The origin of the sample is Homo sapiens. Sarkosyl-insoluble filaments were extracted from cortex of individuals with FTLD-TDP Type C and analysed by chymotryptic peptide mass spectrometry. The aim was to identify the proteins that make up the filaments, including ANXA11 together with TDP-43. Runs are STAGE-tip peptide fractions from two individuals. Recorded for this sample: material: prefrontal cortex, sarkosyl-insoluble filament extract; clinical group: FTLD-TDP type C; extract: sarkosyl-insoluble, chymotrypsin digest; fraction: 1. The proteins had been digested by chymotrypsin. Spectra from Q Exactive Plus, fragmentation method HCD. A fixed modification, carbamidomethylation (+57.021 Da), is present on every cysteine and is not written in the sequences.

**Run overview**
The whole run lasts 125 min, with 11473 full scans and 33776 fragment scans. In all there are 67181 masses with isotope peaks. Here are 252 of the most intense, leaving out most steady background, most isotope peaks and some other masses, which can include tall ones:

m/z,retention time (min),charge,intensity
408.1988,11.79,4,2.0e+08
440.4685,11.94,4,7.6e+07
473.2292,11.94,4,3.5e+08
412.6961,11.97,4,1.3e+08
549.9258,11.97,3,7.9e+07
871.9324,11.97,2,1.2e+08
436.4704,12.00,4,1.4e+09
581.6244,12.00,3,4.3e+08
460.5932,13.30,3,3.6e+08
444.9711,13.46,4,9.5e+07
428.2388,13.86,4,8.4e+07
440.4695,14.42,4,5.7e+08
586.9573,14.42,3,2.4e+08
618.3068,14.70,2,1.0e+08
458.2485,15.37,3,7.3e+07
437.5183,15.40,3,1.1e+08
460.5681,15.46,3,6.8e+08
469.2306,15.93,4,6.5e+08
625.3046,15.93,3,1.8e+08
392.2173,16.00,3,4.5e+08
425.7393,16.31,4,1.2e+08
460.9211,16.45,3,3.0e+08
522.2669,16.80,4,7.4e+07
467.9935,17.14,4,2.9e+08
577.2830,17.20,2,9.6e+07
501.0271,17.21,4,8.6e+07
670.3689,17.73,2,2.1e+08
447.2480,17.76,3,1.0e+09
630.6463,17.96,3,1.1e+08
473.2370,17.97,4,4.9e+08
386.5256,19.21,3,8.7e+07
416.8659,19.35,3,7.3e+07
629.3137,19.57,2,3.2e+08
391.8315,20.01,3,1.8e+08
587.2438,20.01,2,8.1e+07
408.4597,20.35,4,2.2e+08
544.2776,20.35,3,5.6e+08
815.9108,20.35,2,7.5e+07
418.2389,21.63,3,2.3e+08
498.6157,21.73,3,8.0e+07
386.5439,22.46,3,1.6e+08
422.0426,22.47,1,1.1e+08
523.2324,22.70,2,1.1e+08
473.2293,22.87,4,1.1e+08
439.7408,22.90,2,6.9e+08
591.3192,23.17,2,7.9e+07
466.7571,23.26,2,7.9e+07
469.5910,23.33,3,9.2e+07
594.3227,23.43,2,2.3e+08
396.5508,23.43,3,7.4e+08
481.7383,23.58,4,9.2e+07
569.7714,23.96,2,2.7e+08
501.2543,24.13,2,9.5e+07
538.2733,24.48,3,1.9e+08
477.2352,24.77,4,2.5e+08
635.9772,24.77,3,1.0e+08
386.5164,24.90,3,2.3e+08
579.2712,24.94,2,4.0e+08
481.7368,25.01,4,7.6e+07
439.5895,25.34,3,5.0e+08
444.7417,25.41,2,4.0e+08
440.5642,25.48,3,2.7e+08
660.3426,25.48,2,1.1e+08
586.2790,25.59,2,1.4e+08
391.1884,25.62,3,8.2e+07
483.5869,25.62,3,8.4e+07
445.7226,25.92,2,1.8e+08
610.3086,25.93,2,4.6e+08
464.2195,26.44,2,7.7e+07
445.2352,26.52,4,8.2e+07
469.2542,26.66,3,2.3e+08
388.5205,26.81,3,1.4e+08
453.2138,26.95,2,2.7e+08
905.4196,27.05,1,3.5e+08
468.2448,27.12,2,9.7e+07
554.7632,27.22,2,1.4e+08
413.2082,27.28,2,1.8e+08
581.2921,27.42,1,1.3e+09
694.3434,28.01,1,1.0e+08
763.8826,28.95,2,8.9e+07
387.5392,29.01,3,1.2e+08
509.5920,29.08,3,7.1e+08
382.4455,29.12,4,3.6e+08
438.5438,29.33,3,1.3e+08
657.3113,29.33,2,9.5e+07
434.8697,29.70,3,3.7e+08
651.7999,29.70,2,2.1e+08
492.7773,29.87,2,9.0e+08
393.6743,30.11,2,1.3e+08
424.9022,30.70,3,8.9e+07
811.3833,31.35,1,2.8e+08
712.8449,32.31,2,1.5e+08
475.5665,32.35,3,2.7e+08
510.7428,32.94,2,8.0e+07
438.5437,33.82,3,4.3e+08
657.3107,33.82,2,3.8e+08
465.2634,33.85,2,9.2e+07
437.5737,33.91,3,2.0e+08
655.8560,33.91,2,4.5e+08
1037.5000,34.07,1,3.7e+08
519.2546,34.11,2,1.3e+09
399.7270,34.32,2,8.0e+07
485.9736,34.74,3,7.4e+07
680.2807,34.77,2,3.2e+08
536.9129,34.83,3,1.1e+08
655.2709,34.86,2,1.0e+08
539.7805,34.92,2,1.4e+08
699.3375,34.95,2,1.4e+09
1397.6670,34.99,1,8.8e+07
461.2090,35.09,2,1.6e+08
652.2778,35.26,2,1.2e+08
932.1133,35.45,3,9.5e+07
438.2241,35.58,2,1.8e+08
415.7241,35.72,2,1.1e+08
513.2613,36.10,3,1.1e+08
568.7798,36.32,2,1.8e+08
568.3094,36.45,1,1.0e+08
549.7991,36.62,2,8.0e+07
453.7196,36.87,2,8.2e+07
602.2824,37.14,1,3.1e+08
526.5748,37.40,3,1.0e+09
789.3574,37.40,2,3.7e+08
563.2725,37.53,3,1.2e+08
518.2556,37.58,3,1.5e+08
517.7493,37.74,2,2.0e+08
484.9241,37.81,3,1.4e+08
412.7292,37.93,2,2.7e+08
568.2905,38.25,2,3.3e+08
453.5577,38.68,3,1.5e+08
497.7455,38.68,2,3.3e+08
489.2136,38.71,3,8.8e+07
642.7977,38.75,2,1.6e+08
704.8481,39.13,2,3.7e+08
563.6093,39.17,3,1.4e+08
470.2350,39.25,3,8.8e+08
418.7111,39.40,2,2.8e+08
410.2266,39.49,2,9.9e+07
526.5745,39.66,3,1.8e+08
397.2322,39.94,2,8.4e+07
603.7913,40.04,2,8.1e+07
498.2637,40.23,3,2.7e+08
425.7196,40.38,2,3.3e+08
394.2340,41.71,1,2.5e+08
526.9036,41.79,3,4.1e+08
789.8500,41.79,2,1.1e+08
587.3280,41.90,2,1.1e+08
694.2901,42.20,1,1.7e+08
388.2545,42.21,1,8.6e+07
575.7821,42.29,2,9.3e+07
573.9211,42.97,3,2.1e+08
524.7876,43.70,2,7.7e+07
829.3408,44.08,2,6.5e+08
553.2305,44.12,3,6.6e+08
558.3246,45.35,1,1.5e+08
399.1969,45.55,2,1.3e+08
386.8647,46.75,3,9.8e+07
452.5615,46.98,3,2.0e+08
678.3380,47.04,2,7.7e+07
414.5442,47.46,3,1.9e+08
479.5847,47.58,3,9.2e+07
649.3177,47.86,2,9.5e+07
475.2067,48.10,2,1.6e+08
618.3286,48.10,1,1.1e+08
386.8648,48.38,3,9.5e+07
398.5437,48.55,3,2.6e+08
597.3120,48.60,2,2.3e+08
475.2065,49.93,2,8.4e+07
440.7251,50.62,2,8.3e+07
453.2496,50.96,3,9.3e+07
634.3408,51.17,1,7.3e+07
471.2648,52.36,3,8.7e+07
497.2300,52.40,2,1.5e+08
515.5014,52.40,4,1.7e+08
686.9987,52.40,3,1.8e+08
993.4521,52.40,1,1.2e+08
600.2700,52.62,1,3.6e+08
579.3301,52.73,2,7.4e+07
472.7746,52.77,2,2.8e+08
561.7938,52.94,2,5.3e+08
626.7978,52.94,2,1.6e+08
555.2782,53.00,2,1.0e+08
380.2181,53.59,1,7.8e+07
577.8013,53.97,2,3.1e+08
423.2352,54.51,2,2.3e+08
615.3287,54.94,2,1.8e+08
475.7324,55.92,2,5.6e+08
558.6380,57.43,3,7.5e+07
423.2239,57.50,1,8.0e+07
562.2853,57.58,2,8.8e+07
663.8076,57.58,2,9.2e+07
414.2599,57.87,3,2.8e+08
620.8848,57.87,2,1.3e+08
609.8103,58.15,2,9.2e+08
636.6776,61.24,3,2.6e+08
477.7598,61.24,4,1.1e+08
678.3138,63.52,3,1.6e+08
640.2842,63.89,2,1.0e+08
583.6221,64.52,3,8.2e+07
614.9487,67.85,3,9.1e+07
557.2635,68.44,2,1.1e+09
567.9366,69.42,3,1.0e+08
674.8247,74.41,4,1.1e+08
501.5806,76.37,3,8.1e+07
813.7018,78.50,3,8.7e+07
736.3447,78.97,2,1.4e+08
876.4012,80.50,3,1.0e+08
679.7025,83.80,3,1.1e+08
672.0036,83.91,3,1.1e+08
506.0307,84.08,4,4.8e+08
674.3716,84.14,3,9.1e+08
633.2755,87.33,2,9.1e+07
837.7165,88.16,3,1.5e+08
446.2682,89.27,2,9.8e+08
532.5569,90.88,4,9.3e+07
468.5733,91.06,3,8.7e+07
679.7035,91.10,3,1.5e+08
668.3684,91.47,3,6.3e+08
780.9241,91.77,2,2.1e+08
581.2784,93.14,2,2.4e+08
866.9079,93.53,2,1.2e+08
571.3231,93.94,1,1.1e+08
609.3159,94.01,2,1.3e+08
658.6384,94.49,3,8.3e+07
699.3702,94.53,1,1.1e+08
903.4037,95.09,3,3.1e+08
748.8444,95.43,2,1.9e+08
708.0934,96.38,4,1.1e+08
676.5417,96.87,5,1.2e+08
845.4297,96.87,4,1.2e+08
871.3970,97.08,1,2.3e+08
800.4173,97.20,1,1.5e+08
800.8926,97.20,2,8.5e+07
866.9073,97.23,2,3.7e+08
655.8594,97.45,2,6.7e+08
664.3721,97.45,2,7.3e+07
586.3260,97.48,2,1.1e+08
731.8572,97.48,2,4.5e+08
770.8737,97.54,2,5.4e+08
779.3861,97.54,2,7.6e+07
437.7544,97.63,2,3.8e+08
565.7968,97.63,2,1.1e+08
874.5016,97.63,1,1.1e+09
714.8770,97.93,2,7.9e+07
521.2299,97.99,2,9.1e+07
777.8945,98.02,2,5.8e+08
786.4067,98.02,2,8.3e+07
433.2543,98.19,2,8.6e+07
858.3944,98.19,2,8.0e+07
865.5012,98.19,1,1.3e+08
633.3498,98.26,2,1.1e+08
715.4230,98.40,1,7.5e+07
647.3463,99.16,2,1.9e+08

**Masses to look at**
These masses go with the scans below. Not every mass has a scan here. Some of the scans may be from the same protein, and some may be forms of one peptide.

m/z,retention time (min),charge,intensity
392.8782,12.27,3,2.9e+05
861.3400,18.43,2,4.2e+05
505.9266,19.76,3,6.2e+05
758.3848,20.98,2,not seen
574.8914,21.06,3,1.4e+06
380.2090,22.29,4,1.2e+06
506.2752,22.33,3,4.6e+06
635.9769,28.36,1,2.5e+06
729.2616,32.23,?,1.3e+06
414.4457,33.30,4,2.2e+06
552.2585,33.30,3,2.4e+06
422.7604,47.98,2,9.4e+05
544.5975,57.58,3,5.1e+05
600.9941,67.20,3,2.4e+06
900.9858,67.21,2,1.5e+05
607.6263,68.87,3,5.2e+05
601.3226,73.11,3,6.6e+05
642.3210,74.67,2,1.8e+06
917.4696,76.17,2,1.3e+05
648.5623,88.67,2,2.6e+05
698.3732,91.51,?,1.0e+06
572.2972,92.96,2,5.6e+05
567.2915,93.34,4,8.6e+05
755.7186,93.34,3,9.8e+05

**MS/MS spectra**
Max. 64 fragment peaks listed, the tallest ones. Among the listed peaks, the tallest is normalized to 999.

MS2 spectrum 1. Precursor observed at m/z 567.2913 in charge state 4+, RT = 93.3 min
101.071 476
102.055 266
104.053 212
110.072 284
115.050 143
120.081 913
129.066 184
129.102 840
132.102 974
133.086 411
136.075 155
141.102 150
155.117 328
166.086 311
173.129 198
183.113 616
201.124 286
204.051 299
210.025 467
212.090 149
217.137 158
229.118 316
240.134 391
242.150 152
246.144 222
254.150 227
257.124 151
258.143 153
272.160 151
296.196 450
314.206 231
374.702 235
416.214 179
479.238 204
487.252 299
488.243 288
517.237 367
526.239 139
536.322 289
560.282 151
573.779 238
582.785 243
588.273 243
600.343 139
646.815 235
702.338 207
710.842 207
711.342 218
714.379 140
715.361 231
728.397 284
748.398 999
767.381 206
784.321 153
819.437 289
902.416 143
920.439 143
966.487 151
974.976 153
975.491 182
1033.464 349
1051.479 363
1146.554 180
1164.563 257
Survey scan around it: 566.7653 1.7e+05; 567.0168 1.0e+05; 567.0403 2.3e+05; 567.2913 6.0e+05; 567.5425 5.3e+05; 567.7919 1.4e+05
Peak assignments: 101.071 [imm(Q)], 102.055 [a1], 104.053 [imm(M)], 120.081 [imm(F)], 129.066 [internal GA], 132.102 [y1], 229.118 [y2-17], 240.134 [b2-18], 242.150 [internal IQ], 246.144 [y2], 257.124 [internal QQ], 258.143 [b2], 416.214 [internal KETG], 517.237 [b8-18(2+)], 526.239 [b8(2+)], 573.779 [b9-18(2+)], 582.785 [b9(2+)], 646.815 [b10(2+)], 702.338 [b11-17(2+)], 710.842 [b11(2+)], 711.342 [b11(2+) 13C], 714.379 [y7-18], 715.361 [y7-17], 767.381 [b12(2+)], 902.416 [b7-18], 920.439 [b7], 966.487 [b16-17(2+)], 974.976 [b16(2+)], 1033.464 [b8-18], 1051.479 [b8], 1146.554 [b9-18], 1164.563 [b9]
Ranking:
1) EKEKFEEMIQQIKETGANL isolated at M+1 (confidence 0.99)

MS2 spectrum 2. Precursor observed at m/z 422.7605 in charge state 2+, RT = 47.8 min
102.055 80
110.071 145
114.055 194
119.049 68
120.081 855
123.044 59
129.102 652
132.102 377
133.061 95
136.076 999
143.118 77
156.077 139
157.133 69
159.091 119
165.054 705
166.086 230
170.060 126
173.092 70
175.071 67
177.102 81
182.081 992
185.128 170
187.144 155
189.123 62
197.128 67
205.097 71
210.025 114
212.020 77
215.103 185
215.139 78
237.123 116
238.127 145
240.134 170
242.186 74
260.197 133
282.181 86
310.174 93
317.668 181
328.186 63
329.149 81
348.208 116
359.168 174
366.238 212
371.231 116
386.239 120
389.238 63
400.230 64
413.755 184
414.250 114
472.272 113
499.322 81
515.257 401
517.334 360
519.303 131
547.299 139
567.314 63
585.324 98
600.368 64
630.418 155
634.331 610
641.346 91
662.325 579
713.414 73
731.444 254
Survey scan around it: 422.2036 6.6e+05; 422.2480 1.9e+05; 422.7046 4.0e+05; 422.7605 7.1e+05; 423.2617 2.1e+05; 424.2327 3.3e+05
Peak assignments: 102.055 [imm(E)], 114.055 [b1], 132.102 [y1], 215.103 [b2], 242.186 [y2-18], 260.197 [y2], 310.174 [b3-18], 328.186 [b3], 348.208 [b6-18(2+)], 366.238 [y6(2+)], 371.231 [y3-18], 386.239 [internal KEK], 389.238 [y3], 413.755 [precursor-18(2+)], 414.250 [precursor-17(2+)], 499.322 [y4-18], 517.334 [y4], 567.314 [b5-18], 585.324 [b5], 630.418 [y5], 713.414 [b6]
Ranking:
1) [+42.0106]-ATLKEKL (confidence 0.98)

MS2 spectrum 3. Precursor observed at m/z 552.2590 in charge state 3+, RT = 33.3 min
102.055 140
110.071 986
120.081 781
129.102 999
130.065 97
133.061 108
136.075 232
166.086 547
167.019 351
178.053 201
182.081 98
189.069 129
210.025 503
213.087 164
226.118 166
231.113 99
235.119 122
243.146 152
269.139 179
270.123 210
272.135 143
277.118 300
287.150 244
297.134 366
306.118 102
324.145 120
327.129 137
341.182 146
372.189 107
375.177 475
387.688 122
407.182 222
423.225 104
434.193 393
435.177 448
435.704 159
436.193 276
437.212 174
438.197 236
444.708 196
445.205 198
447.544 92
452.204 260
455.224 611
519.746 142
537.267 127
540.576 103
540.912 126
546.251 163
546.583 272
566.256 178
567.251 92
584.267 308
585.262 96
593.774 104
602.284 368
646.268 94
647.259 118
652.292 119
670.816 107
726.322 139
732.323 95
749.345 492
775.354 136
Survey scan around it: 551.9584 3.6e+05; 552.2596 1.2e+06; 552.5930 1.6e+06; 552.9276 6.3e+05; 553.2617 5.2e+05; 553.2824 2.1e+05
Peak assignments: 102.055 [imm(E)], 110.071 [imm(H)], 120.081 [imm(F)], 166.086 [y1], 213.087 [internal PD], 235.119 [internal HP], 243.146 [internal KN], 269.139 [y4(2+)], 277.118 [y2-18], 287.150 [a2], 297.134 [b2-18], 324.145 [internal WH], 327.129 [internal NPD], 341.182 [internal PDK], 372.189 [internal NKE], 375.177 [y6(2+)], 387.688 [b6-18(2+)], 423.225 [y3], 434.193 [b3-18], 435.177 [b3-17], 444.708 [b7-18(2+)], 445.205 [b7-17(2+)], 447.544 [y11(3+)], 452.204 [b3], 455.224 [internal PDKN], 537.267 [y4], 546.251 [precursor-18(3+)], 546.583 [precursor-17(3+)], 584.267 [internal PDNKE], 593.774 [y10-17(2+)], 602.284 [y10(2+)], 646.268 [b5-18], 647.259 [b5-17], 652.292 [y5], 670.816 [y11(2+)], 732.323 [y6-17], 749.345 [y6], 775.354 [b6-17]
Ranking:
1) QWHPDKNPDNKEF (confidence 0.99)

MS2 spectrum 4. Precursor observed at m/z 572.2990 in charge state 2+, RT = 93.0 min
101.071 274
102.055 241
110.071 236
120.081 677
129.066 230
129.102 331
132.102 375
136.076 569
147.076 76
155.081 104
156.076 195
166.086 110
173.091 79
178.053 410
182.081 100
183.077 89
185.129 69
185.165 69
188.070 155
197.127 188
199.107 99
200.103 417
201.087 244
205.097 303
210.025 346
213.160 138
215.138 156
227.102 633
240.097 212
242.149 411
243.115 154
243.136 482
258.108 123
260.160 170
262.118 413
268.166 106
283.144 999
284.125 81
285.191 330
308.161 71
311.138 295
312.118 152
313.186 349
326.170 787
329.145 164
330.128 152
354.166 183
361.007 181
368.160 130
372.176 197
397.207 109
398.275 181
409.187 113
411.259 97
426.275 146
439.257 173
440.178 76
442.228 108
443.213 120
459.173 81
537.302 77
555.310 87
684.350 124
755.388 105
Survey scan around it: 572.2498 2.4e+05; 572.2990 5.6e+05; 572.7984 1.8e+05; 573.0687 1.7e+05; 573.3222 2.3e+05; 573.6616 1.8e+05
Peak assignments: 101.071 [a2], 102.055 [imm(E)], 129.066 [b2], 132.102 [y1], 200.103 [b3], 242.149 [y2-18], 243.136 [y2-17], 260.160 [y2], 285.191 [a4], 312.118 [internal EEA-18], 313.186 [b4], 329.145 [internal AEQ], 330.128 [internal EEA], 372.176 [y3-17], 398.275 [a5], 426.275 [b5], 442.228 [y4-18], 443.213 [y4-17], 459.173 [internal EEAE], 537.302 [b6-18], 555.310 [b6], 684.350 [b7], 755.388 [b8]
Ranking:
1) AGALLEEAEQL (confidence 0.99)

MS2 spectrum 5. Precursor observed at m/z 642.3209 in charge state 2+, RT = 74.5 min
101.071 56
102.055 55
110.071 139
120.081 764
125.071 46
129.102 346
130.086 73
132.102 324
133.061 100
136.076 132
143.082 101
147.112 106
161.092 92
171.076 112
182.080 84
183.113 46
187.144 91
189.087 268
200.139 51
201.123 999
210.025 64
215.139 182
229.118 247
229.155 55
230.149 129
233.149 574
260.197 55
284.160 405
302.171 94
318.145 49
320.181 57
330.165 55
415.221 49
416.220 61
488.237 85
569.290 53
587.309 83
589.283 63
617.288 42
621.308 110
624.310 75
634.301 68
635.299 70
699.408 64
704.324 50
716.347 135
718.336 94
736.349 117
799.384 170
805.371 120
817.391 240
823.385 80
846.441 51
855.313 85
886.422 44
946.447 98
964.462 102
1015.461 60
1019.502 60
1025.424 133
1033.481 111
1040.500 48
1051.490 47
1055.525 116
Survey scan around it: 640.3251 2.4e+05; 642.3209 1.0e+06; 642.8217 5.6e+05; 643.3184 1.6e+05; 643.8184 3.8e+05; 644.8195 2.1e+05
Peak assignments: 102.055 [imm(E)], 120.081 [imm(F)], 132.102 [y1], 161.092 [internal ST-28], 171.076 [internal ST-18], 189.087 [internal ST], 201.123 [a2], 215.139 [y2-18], 229.118 [b2], 230.149 [internal TK], 233.149 [y2], 302.171 [a3], 320.181 [y3], 330.165 [b3], 488.237 [internal TKEE], 569.290 [b5-18], 716.347 [b6], 799.384 [b7-18], 817.391 [b7], 946.447 [b8-18], 964.462 [b8], 1033.481 [b9-18], 1051.490 [b9], 1055.525 [y9]
Ranking:
1) DITKEETFSTL (confidence 0.99)

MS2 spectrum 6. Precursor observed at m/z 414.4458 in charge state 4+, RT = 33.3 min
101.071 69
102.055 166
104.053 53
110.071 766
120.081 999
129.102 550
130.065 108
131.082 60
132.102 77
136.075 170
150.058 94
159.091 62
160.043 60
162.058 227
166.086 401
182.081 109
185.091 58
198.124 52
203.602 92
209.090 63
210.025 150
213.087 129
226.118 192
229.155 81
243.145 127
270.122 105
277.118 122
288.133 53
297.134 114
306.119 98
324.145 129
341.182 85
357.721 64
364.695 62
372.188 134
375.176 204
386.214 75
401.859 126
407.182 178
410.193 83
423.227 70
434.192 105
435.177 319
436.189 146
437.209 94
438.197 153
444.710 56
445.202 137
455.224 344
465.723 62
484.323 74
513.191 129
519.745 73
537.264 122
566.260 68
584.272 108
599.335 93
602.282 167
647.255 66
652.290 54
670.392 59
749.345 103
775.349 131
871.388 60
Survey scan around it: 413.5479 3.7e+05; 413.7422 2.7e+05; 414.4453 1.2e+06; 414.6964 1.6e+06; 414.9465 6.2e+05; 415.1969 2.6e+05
The same neutral mass as scan 3, in a different charge state and at about the same time. Shared peaks include that scan's y1, y3, y4, y5, y6, y6(2+) and y10(2+).
Peak assignments: 101.071 [a1], 102.055 [imm(E)], 110.071 [imm(H)], 120.081 [imm(F)], 159.091 [imm(W)], 166.086 [y1], 185.091 [internal PD-28], 203.602 [y3-17(2+)], 213.087 [internal PD], 243.145 [internal KN], 277.118 [y2-18], 297.134 [b2-18], 324.145 [internal WH], 341.182 [internal PDK], 372.188 [internal NKE], 375.176 [y6(2+)], 401.859 [y10(3+)], 410.193 [precursor-17(4+)], 423.227 [y3], 434.192 [b3-18], 435.177 [b3-17], 444.710 [b7-18(2+)], 445.202 [b7-17(2+)], 455.224 [internal PDKN], 537.264 [y4], 602.282 [y10(2+)], 647.255 [b5-17], 652.290 [y5], 749.345 [y6], 775.349 [b6-17]
Ranking:
1) QWHPDKNPDNKEF (confidence 0.99)

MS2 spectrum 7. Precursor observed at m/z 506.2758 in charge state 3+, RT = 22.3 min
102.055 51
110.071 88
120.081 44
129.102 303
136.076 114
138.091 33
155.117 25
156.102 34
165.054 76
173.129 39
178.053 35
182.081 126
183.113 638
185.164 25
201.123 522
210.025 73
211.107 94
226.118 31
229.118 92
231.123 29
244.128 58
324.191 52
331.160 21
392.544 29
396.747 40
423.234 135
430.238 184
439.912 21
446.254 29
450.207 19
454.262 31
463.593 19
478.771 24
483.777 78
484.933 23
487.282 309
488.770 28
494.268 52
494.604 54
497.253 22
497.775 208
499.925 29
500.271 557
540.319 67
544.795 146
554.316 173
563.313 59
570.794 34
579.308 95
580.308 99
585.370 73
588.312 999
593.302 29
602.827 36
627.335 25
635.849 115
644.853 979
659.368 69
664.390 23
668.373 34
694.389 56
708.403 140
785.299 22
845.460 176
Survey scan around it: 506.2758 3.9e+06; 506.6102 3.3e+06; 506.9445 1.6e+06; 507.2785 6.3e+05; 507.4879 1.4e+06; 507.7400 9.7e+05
Peak assignments: 102.055 [a1], 110.071 [imm(H)], 136.076 [imm(Y)], 182.081 [y1], 201.123 [a2], 211.107 [b2-18], 229.118 [b2], 244.128 [internal DK], 324.191 [b3-18], 331.160 [internal SDK], 392.544 [y9(3+)], 423.234 [y6(2+)], 430.238 [y10(3+)], 478.771 [y7-17(2+)], 487.282 [y7(2+)], 500.271 [precursor-18(3+)], 544.795 [y8(2+)], 579.308 [y9-18(2+)], 580.308 [y4], 588.312 [y9(2+)], 602.827 [b10-18(2+)], 635.849 [y10-18(2+)], 644.853 [y10(2+)], 659.368 [b11-18(2+)], 668.373 [b11(2+)], 694.389 [y11(2+)], 708.403 [y5], 845.460 [y6]
Ranking:
1) EVLSDKHKREIY (confidence 0.99)

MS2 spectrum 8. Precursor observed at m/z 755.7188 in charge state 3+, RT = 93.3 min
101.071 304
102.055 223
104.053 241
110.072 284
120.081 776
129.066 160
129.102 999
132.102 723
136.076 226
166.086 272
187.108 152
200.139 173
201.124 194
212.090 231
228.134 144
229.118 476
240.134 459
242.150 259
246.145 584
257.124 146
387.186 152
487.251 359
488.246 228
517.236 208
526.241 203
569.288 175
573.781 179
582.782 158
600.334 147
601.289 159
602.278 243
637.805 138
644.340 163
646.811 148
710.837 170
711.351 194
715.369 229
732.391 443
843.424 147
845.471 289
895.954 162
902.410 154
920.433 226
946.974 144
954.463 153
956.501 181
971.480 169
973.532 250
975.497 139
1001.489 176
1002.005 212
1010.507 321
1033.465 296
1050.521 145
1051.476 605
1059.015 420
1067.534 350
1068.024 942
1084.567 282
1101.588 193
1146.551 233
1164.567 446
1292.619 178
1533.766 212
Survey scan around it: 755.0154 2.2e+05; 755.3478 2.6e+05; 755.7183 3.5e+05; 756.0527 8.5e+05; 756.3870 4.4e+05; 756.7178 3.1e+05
Peak assignments: 101.071 [imm(Q)], 102.055 [a1], 104.053 [imm(M)], 120.081 [imm(F)], 129.066 [internal GA], 132.102 [y1], 228.134 [y2-18], 229.118 [y2-17], 240.134 [b2-18], 242.150 [internal IQ], 246.145 [y2], 257.124 [internal QQ], 387.186 [b3], 517.236 [b8-18(2+)], 526.241 [b8(2+)], 573.781 [b9-18(2+)], 582.782 [b9(2+)], 637.805 [b10-18(2+)], 644.340 [b5-18], 646.811 [b10(2+)], 710.837 [b11(2+)], 715.369 [y7-17], 732.391 [y7], 845.471 [y8], 895.954 [b14(2+)], 920.433 [b7], 956.501 [y9-17], 973.532 [y9], 1010.507 [b17(2+)], 1033.465 [b8-18], 1051.476 [b8], 1059.015 [b18-17(2+)], 1067.534 [b18(2+)], 1084.567 [y10-17], 1101.588 [y10], 1146.551 [b9-18], 1164.567 [b9], 1292.619 [b10], 1533.766 [b12]
Ranking:
1) EKEKFEEMIQQIKETGANL (confidence 0.99)

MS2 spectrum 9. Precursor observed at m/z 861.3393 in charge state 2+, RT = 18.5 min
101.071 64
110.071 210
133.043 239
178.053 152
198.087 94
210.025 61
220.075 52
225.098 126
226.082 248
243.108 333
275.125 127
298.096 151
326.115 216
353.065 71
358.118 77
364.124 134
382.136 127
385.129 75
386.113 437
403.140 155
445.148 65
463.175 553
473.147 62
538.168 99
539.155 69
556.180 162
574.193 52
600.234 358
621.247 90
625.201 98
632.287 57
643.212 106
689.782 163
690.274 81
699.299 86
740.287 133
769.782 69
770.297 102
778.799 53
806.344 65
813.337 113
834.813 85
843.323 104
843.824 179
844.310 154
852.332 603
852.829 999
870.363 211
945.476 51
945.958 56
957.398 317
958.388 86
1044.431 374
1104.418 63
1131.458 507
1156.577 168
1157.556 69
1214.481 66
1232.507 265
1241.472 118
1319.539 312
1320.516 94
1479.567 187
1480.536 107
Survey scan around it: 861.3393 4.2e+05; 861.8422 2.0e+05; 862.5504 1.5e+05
Peak assignments: 101.071 [a1], 110.071 [imm(H)], 133.043 [imm(C(cam))], 225.098 [b2-18], 226.082 [b2-17], 243.108 [b2], 275.125 [internal HH], 298.096 [internal HC], 326.115 [y2], 385.129 [b3-18], 386.113 [b3-17], 403.140 [b3], 463.175 [y3], 473.147 [b4-17], 574.193 [b5-17], 600.234 [y4], 621.247 [b12-18(2+)], 689.782 [b13-18(2+)], 690.274 [b13-17(2+)], 699.299 [y5], 740.287 [y13(2+)], 778.799 [b14(2+)], 813.337 [y6], 852.829 [precursor-17(2+)], 870.363 [y7], 957.398 [y8], 1044.431 [y9], 1131.458 [y10], 1232.507 [y11], 1319.539 [y12], 1479.567 [y13]
Ranking:
1) QNCSTSSSGNVHHCF (confidence 0.99)

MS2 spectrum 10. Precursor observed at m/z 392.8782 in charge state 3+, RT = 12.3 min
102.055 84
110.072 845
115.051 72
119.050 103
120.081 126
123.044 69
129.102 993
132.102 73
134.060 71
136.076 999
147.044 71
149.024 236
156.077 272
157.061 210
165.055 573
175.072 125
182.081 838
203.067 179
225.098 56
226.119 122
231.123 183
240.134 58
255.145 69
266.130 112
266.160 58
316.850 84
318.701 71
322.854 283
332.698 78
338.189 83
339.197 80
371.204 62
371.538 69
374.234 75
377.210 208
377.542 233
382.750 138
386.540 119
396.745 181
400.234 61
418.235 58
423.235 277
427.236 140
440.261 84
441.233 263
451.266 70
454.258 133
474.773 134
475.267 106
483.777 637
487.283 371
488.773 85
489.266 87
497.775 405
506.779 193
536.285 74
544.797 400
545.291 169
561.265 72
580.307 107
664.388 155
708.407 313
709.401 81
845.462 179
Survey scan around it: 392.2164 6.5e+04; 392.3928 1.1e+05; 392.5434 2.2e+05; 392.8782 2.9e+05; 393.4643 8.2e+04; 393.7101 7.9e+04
Peak assignments: 102.055 [imm(E)], 110.072 [imm(H)], 136.076 [imm(Y)], 175.072 [a2], 182.081 [y1], 203.067 [b2], 266.160 [internal KH], 386.540 [precursor-18(3+)], 423.235 [y6(2+)], 441.233 [b7(2+)], 487.283 [y7(2+)], 488.773 [b8-18(2+)], 489.266 [b8-17(2+)], 497.775 [b8(2+)], 536.285 [y8-17(2+)], 544.797 [y8(2+)], 580.307 [y4], 708.407 [y5], 845.462 [y6]
Ranking:
1) SDKHKREIY isolated at M+1 (confidence 0.99)

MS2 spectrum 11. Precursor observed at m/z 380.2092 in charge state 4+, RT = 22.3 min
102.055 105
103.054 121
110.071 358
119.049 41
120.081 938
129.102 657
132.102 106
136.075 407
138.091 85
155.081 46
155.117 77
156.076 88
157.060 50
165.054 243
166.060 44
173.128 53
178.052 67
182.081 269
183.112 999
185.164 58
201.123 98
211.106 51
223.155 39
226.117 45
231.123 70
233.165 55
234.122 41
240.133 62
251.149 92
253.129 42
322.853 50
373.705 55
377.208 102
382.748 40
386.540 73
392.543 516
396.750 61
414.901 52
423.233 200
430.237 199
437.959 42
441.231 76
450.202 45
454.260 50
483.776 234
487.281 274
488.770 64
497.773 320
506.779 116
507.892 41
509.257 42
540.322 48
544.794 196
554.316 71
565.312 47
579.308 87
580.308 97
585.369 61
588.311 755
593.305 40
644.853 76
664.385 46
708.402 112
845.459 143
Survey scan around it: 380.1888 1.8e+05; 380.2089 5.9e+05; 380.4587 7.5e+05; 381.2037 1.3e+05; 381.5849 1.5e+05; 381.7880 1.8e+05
Peak assignments: 102.055 [a1], 110.071 [imm(H)], 136.075 [imm(Y)], 182.081 [y1], 201.123 [a2], 211.106 [b2-18], 392.543 [y9(3+)], 423.233 [y6(2+)], 430.237 [y10(3+)], 487.281 [y7(2+)], 544.794 [y8(2+)], 579.308 [y9-18(2+)], 580.308 [y4], 588.311 [y9(2+)], 644.853 [y10(2+)], 708.402 [y5], 845.459 [y6]
Ranking:
1) EVLSDKHKREIY isolated at M+1 (confidence 0.99)

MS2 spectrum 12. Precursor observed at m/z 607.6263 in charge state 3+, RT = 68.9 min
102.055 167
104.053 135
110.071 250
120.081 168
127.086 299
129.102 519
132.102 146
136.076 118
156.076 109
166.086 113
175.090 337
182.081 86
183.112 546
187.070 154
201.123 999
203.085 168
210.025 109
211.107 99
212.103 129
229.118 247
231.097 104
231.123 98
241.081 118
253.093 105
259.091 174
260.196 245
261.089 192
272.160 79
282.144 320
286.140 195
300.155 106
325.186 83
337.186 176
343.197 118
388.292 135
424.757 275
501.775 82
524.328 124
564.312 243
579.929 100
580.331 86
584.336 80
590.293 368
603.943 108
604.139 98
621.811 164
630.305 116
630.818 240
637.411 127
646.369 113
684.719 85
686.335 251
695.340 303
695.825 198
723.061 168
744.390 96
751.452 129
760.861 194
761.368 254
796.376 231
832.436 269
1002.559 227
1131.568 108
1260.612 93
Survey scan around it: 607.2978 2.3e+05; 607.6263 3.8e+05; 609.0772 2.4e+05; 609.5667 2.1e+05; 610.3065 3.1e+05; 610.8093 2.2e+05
Peak assignments: 102.055 [a1], 104.053 [imm(M)], 132.102 [y1], 175.090 [internal AM-28], 187.070 [internal EG], 201.123 [a2], 203.085 [internal AM], 211.107 [b2-18], 229.118 [b2], 231.097 [internal EE-28], 241.081 [internal EE-18], 259.091 [internal EE], 260.196 [y2], 261.089 [internal ME], 272.160 [a3], 282.144 [b3-18], 300.155 [b3], 388.292 [y3], 501.775 [y9(2+)], 621.811 [y11-18(2+)], 630.818 [y11(2+)], 646.369 [y5], 686.335 [y12-18(2+)], 695.340 [y12(2+)], 760.861 [y13(2+)], 761.368 [y13(2+) 13C], 796.376 [y14(2+)], 832.436 [y7]
Ranking:
1) EVAMEEEGLADEEKKL isolated at M+1 (confidence 0.99)

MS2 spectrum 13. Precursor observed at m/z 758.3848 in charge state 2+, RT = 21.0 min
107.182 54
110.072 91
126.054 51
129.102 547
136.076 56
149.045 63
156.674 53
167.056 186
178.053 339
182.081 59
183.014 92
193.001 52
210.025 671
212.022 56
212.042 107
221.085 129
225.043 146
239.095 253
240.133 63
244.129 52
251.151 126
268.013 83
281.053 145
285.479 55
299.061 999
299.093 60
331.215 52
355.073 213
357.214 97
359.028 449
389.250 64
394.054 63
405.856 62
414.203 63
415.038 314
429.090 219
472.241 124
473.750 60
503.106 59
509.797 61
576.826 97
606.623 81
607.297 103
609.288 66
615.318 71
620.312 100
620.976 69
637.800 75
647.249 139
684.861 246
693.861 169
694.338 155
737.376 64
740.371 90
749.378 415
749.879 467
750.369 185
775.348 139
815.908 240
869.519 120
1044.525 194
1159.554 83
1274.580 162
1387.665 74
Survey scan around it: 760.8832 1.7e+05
Peak assignments: 357.214 [b3], 472.241 [b4], 576.826 [b10(2+)], 637.800 [y11(2+)], 647.249 [y6], 684.861 [b12(2+)], 694.338 [y12(2+)], 749.378 [precursor-18(2+)], 749.879 [precursor-17(2+)], 775.348 [y7], 869.519 [b7], 1044.525 [y9], 1159.554 [y10], 1274.580 [y11], 1387.665 [y12]
Ranking:
1) KIDDIRKPGESEE (confidence 0.99)

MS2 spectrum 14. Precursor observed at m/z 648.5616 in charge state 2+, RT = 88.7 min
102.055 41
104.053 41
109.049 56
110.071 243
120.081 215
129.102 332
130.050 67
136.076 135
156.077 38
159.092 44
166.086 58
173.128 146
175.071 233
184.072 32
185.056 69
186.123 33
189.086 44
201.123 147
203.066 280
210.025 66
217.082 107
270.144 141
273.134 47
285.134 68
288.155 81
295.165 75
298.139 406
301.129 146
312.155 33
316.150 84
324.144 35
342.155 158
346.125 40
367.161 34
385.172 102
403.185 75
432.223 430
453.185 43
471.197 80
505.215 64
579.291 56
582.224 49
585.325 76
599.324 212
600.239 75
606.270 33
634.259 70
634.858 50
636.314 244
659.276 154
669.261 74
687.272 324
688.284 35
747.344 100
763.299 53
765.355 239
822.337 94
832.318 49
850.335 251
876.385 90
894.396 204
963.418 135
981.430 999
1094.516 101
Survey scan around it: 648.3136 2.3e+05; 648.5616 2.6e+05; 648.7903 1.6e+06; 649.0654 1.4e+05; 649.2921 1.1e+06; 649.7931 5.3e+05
Peak assignments: none
Ranking: no reliable match

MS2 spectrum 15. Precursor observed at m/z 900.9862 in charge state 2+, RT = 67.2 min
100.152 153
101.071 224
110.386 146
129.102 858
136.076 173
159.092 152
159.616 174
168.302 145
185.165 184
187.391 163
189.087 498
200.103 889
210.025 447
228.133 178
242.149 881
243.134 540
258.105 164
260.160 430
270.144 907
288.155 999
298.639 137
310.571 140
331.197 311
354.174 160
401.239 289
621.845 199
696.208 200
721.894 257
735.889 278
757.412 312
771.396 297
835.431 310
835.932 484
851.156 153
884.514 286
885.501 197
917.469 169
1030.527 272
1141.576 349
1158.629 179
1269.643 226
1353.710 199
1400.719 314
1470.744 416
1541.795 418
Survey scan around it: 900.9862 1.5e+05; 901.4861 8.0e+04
Peak assignments: 101.071 [imm(Q)], 189.087 [b2], 200.103 [internal AQ], 228.133 [internal IN], 242.149 [y2-18], 243.134 [y2-17], 260.160 [y2], 270.144 [b3-18], 288.155 [b3], 331.197 [y3], 401.239 [b4], 621.845 [b11(2+)], 735.889 [b13(2+)], 757.412 [y13(2+)], 835.431 [b15(2+)], 835.932 [b15(2+) 13C], 884.514 [b8], 917.469 [y8], 1030.527 [y9], 1158.629 [y10], 1269.643 [y11-17], 1353.710 [b12-18], 1400.719 [y12], 1541.795 [b14]
Ranking:
1) TSVINQKLKDDEVAQL (confidence 0.99)

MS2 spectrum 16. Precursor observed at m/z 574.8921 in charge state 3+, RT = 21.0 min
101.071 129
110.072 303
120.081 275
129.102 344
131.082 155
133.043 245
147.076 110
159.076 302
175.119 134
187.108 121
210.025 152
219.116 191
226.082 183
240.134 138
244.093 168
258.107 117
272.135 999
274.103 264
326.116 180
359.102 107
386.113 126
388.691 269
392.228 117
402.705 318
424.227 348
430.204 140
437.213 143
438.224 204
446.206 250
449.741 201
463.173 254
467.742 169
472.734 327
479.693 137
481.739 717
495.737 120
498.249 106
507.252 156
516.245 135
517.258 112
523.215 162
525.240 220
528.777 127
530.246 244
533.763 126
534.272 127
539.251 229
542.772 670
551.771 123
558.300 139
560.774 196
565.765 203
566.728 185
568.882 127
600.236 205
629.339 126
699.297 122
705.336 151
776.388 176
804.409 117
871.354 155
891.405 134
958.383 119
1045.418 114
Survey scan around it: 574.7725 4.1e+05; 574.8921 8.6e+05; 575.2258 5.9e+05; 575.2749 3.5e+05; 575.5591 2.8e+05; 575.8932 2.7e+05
Against scan 9, the neutral mass is about 0.99 Da heavier. Recurring here: that scan's y2, y3, y4 and y5. Moved by the same mass: that scan's y7 to 871.354, y8 to 958.383, y9 to 1045.418.
Peak assignments: 101.071 [a1], 110.072 [imm(H)], 120.081 [imm(F)], 133.043 [imm(C(cam))], 226.082 [b2-17], 326.116 [y2], 386.113 [b3-17], 463.173 [y3], 479.693 [y8(2+)], 523.215 [y9(2+)], 566.728 [y10(2+)], 568.882 [precursor-18(3+)], 600.236 [y4], 699.297 [y5], 871.354 [y7], 958.383 [y8], 1045.418 [y9]
Ranking:
1) QNCSTSSSGN[+0.9840]VHHCF (confidence 0.95)

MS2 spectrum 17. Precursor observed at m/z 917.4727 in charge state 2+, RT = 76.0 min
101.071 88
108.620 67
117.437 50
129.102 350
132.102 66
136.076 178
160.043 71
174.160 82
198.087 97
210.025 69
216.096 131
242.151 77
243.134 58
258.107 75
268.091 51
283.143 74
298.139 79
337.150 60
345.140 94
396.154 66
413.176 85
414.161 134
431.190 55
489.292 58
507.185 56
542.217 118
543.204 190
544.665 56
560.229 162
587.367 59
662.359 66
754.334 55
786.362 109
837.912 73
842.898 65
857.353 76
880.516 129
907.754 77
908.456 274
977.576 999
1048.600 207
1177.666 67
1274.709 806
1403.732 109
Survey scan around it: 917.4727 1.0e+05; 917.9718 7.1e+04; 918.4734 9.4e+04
Peak assignments: 101.071 [a1], 132.102 [y1], 198.087 [b2-18], 216.096 [b2], 258.107 [internal QE], 298.139 [internal PEA], 345.140 [internal SQE], 413.176 [b4-18], 414.161 [b4-17], 431.190 [b4], 489.292 [y9(2+)], 542.217 [b5-18], 543.204 [b5-17], 560.229 [b5], 662.359 [internal PPPRDV], 786.362 [b15-18(2+)], 857.353 [b8], 880.516 [y8], 908.456 [precursor-18(2+)], 977.576 [y9], 1048.600 [y10], 1177.666 [y11], 1274.709 [y12], 1403.732 [y13]
Ranking:
1) QSSQEPEAPPPRDVALL (confidence 0.99)

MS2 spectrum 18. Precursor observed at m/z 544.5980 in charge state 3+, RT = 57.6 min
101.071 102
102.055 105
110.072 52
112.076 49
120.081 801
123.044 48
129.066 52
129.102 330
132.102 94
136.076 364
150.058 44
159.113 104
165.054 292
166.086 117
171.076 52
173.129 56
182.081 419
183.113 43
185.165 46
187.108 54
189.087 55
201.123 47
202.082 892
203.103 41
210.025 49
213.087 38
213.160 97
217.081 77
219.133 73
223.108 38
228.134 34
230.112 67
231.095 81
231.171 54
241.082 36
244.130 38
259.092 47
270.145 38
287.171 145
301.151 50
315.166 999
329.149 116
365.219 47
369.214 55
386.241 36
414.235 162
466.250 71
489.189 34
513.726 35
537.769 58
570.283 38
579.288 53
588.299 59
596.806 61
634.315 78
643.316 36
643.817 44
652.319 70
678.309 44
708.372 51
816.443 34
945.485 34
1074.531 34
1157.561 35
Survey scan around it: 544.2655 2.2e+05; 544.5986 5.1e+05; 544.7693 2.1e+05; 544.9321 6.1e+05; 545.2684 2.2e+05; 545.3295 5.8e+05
Peak assignments: 101.071 [imm(Q)], 102.055 [imm(E)], 120.081 [imm(F)], 129.102 [b2(2+)], 136.076 [imm(Y)], 182.081 [y1], 228.134 [b4-18(2+)], 329.149 [y2], 537.769 [b9(2+)], 579.288 [b10-18(2+)], 588.299 [b10(2+)], 643.316 [b11-18(2+)], 643.817 [b11-17(2+)], 652.319 [b11(2+)], 816.443 [b7], 945.485 [b8], 1074.531 [b9], 1157.561 [b10-18]
Ranking:
1) KKDTLTEEETQFY (confidence 0.99)

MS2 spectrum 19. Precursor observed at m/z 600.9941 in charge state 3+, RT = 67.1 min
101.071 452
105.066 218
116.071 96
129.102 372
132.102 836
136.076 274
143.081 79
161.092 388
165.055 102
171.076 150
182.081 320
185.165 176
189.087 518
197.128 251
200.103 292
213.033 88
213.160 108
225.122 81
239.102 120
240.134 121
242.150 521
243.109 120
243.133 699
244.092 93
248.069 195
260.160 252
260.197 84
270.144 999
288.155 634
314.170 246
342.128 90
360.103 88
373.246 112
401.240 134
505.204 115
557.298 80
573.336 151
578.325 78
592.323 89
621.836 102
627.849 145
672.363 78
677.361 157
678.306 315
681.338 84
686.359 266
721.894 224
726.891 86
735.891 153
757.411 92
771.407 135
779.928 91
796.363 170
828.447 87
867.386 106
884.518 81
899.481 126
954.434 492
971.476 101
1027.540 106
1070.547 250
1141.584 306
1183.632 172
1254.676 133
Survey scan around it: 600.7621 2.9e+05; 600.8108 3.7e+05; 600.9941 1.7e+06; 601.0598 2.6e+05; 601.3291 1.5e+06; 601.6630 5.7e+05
The same neutral mass as scan 15, in a different charge state and at about the same time. The peaks in common include that scan's b2, b3, b4, b8, b11(2+), b13(2+), y2 and y13(2+).
Peak assignments: 101.071 [imm(Q)], 132.102 [y1], 161.092 [a2], 171.076 [b2-18], 185.165 [internal VI-28], 189.087 [b2], 200.103 [internal AQ], 213.160 [internal VI], 242.150 [y2-18], 243.109 [internal NQ], 243.133 [y2-17], 260.160 [y2], 270.144 [b3-18], 288.155 [b3], 314.170 [y3-17], 360.103 [internal DDE], 373.246 [a4], 401.240 [b4], 621.836 [b11(2+)], 677.361 [b12-18(2+)], 686.359 [b12(2+)], 726.891 [b13-18(2+)], 735.891 [b13(2+)], 757.411 [y13(2+)], 771.407 [b14(2+)], 884.518 [b8]
Ranking:
1) TSVINQKLKDDEVAQL (confidence 0.99)

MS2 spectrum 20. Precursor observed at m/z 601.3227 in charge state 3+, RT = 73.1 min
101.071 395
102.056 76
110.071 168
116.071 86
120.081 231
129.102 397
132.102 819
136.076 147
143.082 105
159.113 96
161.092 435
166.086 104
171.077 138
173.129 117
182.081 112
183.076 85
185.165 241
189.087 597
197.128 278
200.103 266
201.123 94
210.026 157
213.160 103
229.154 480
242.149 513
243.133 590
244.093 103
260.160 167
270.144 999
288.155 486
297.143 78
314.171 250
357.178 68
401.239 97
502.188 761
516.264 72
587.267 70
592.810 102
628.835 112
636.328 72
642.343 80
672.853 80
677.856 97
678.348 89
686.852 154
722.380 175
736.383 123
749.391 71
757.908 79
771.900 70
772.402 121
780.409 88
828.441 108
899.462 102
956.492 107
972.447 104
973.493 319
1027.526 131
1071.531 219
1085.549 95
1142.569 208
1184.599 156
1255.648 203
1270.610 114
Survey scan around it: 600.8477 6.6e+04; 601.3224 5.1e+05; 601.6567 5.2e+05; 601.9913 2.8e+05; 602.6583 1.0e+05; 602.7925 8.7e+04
Against scan 19, the neutral mass is about 0.99 Da heavier. Recurring here: that scan's b2, b3, b4, y1 and y2. Moved by the same mass, divided by the ion's charge: that scan's b12(2+) to 686.852, b13(2+) to 736.383, b14(2+) to 771.900, y13(2+) to 757.908.
Peak assignments: 101.071 [imm(Q)], 102.056 [imm(E)], 132.102 [y1], 161.092 [a2], 171.077 [b2-18], 185.165 [internal VI-28], 189.087 [b2], 200.103 [internal AQ], 213.160 [internal VI], 242.149 [y2-18], 243.133 [y2-17], 244.093 [internal N[+0.9840]Q], 260.160 [y2], 270.144 [b3-18], 288.155 [b3], 314.171 [y3-17], 357.178 [internal IN[+0.9840]Q], 401.239 [b4], 516.264 [b5], 686.852 [b12(2+)], 736.383 [b13(2+)], 749.391 [y13-17(2+)], 757.908 [y13(2+)], 771.900 [b14(2+)], 772.402 [b14(2+) 13C]
Ranking:
1) TSVIN[+0.9840]QKLKDDEVAQL (confidence 0.90)
2) TSVINQ[+0.9840]KLKDDEVAQL (confidence 0.05)

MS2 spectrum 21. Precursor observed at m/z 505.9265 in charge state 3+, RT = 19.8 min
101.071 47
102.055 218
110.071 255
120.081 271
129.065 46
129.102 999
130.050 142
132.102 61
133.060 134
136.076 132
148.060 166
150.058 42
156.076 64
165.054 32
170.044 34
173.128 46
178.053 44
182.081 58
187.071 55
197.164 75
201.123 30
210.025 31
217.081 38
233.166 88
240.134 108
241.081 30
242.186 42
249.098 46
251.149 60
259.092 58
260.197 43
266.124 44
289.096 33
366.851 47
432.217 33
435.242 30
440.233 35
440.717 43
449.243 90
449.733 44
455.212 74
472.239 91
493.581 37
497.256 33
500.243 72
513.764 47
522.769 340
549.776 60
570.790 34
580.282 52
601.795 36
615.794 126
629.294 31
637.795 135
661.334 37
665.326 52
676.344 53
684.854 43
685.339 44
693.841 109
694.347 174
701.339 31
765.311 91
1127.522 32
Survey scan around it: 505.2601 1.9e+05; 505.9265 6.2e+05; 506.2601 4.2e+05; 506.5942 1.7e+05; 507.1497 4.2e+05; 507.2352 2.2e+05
The same neutral mass as scan 13, at another charge. Shared peaks include scan 13's b4, b12(2+) and y11(2+).
Peak assignments: 102.055 [imm(E)], 130.050 [y1-18], 148.060 [y1], 242.186 [b2], 259.092 [y2-18], 455.212 [b4-17], 472.239 [b4], 500.243 [internal DDIR], 513.764 [y9-18(2+)], 522.769 [y9(2+)], 580.282 [y10(2+)], 637.795 [y11(2+)], 676.344 [b12-17(2+)], 684.854 [b12(2+)], 685.339 [y12-18(2+)]
Ranking:
1) KIDDIRKPGESEE (confidence 0.90)

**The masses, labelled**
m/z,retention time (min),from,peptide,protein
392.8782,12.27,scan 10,SDKHKREIY isolated at M+1,DNAJB2
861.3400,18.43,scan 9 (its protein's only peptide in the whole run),QNCSTSSSGNVHHCF,PMP22 (rests on one peptide)
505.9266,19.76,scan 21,KIDDIRKPGESEE,CCT5
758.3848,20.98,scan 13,KIDDIRKPGESEE,CCT5
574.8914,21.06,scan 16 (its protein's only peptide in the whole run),QNCSTSSSGN[+0.9840]VHHCF,PMP22 (rests on one peptide)
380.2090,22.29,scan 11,EVLSDKHKREIY isolated at M+1,DNAJB2
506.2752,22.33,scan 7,EVLSDKHKREIY,DNAJB2
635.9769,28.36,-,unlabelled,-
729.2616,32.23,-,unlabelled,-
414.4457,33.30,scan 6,QWHPDKNPDNKEF,DNAJB2
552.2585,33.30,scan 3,QWHPDKNPDNKEF,DNAJB2
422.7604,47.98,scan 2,[+42.0106]-ATLKEKL,LDHB
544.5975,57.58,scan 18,KKDTLTEEETQFY,STK38L (or a close relative)
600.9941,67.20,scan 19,TSVINQKLKDDEVAQL,LDHB
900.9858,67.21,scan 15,TSVINQKLKDDEVAQL,LDHB
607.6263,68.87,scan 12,EVAMEEEGLADEEKKL isolated at M+1,STK38L
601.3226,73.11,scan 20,TSVIN[+0.9840]QKLKDDEVAQL (site uncertain),LDHB
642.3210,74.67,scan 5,DITKEETFSTL,RAB22A
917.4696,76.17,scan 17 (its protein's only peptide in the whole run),QSSQEPEAPPPRDVALL,MAGED2 (rests on one peptide)
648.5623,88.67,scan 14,unlabelled,-
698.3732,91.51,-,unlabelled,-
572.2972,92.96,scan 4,AGALLEEAEQL,CCT5
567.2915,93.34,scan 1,EKEKFEEMIQQIKETGANL isolated at M+1,CCT5
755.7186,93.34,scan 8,EKEKFEEMIQQIKETGANL,CCT5

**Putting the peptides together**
- Scans 1, 4, 8, 13 and 21: 3 peptides of T-complex protein 1 subunit epsilon (CCT5, P48643). These scans cover residues 113-123, 281-299 and 529-541 of its 541 residues.
- Scans 2, 15, 19 and 20: 2 peptides of L-lactate dehydrogenase B chain (LDHB, P07195). These scans cover residues 2-8 and 302-317 of its 334 residues.
- Scans 3, 6, 7, 10 and 11: 3 peptides of DnaJ homolog subfamily B member 2 (DNAJB2, P25686). These scans cover residues 29-41 and 54-65 of its 324 residues.
- Scans 12 and 18: 2 peptides of Serine/threonine-protein kinase 38-like (STK38L, Q9Y2H1). These scans cover residues 50-65 and 181-193 of its 464 residues. 1 of the peptides could also come from a close relative.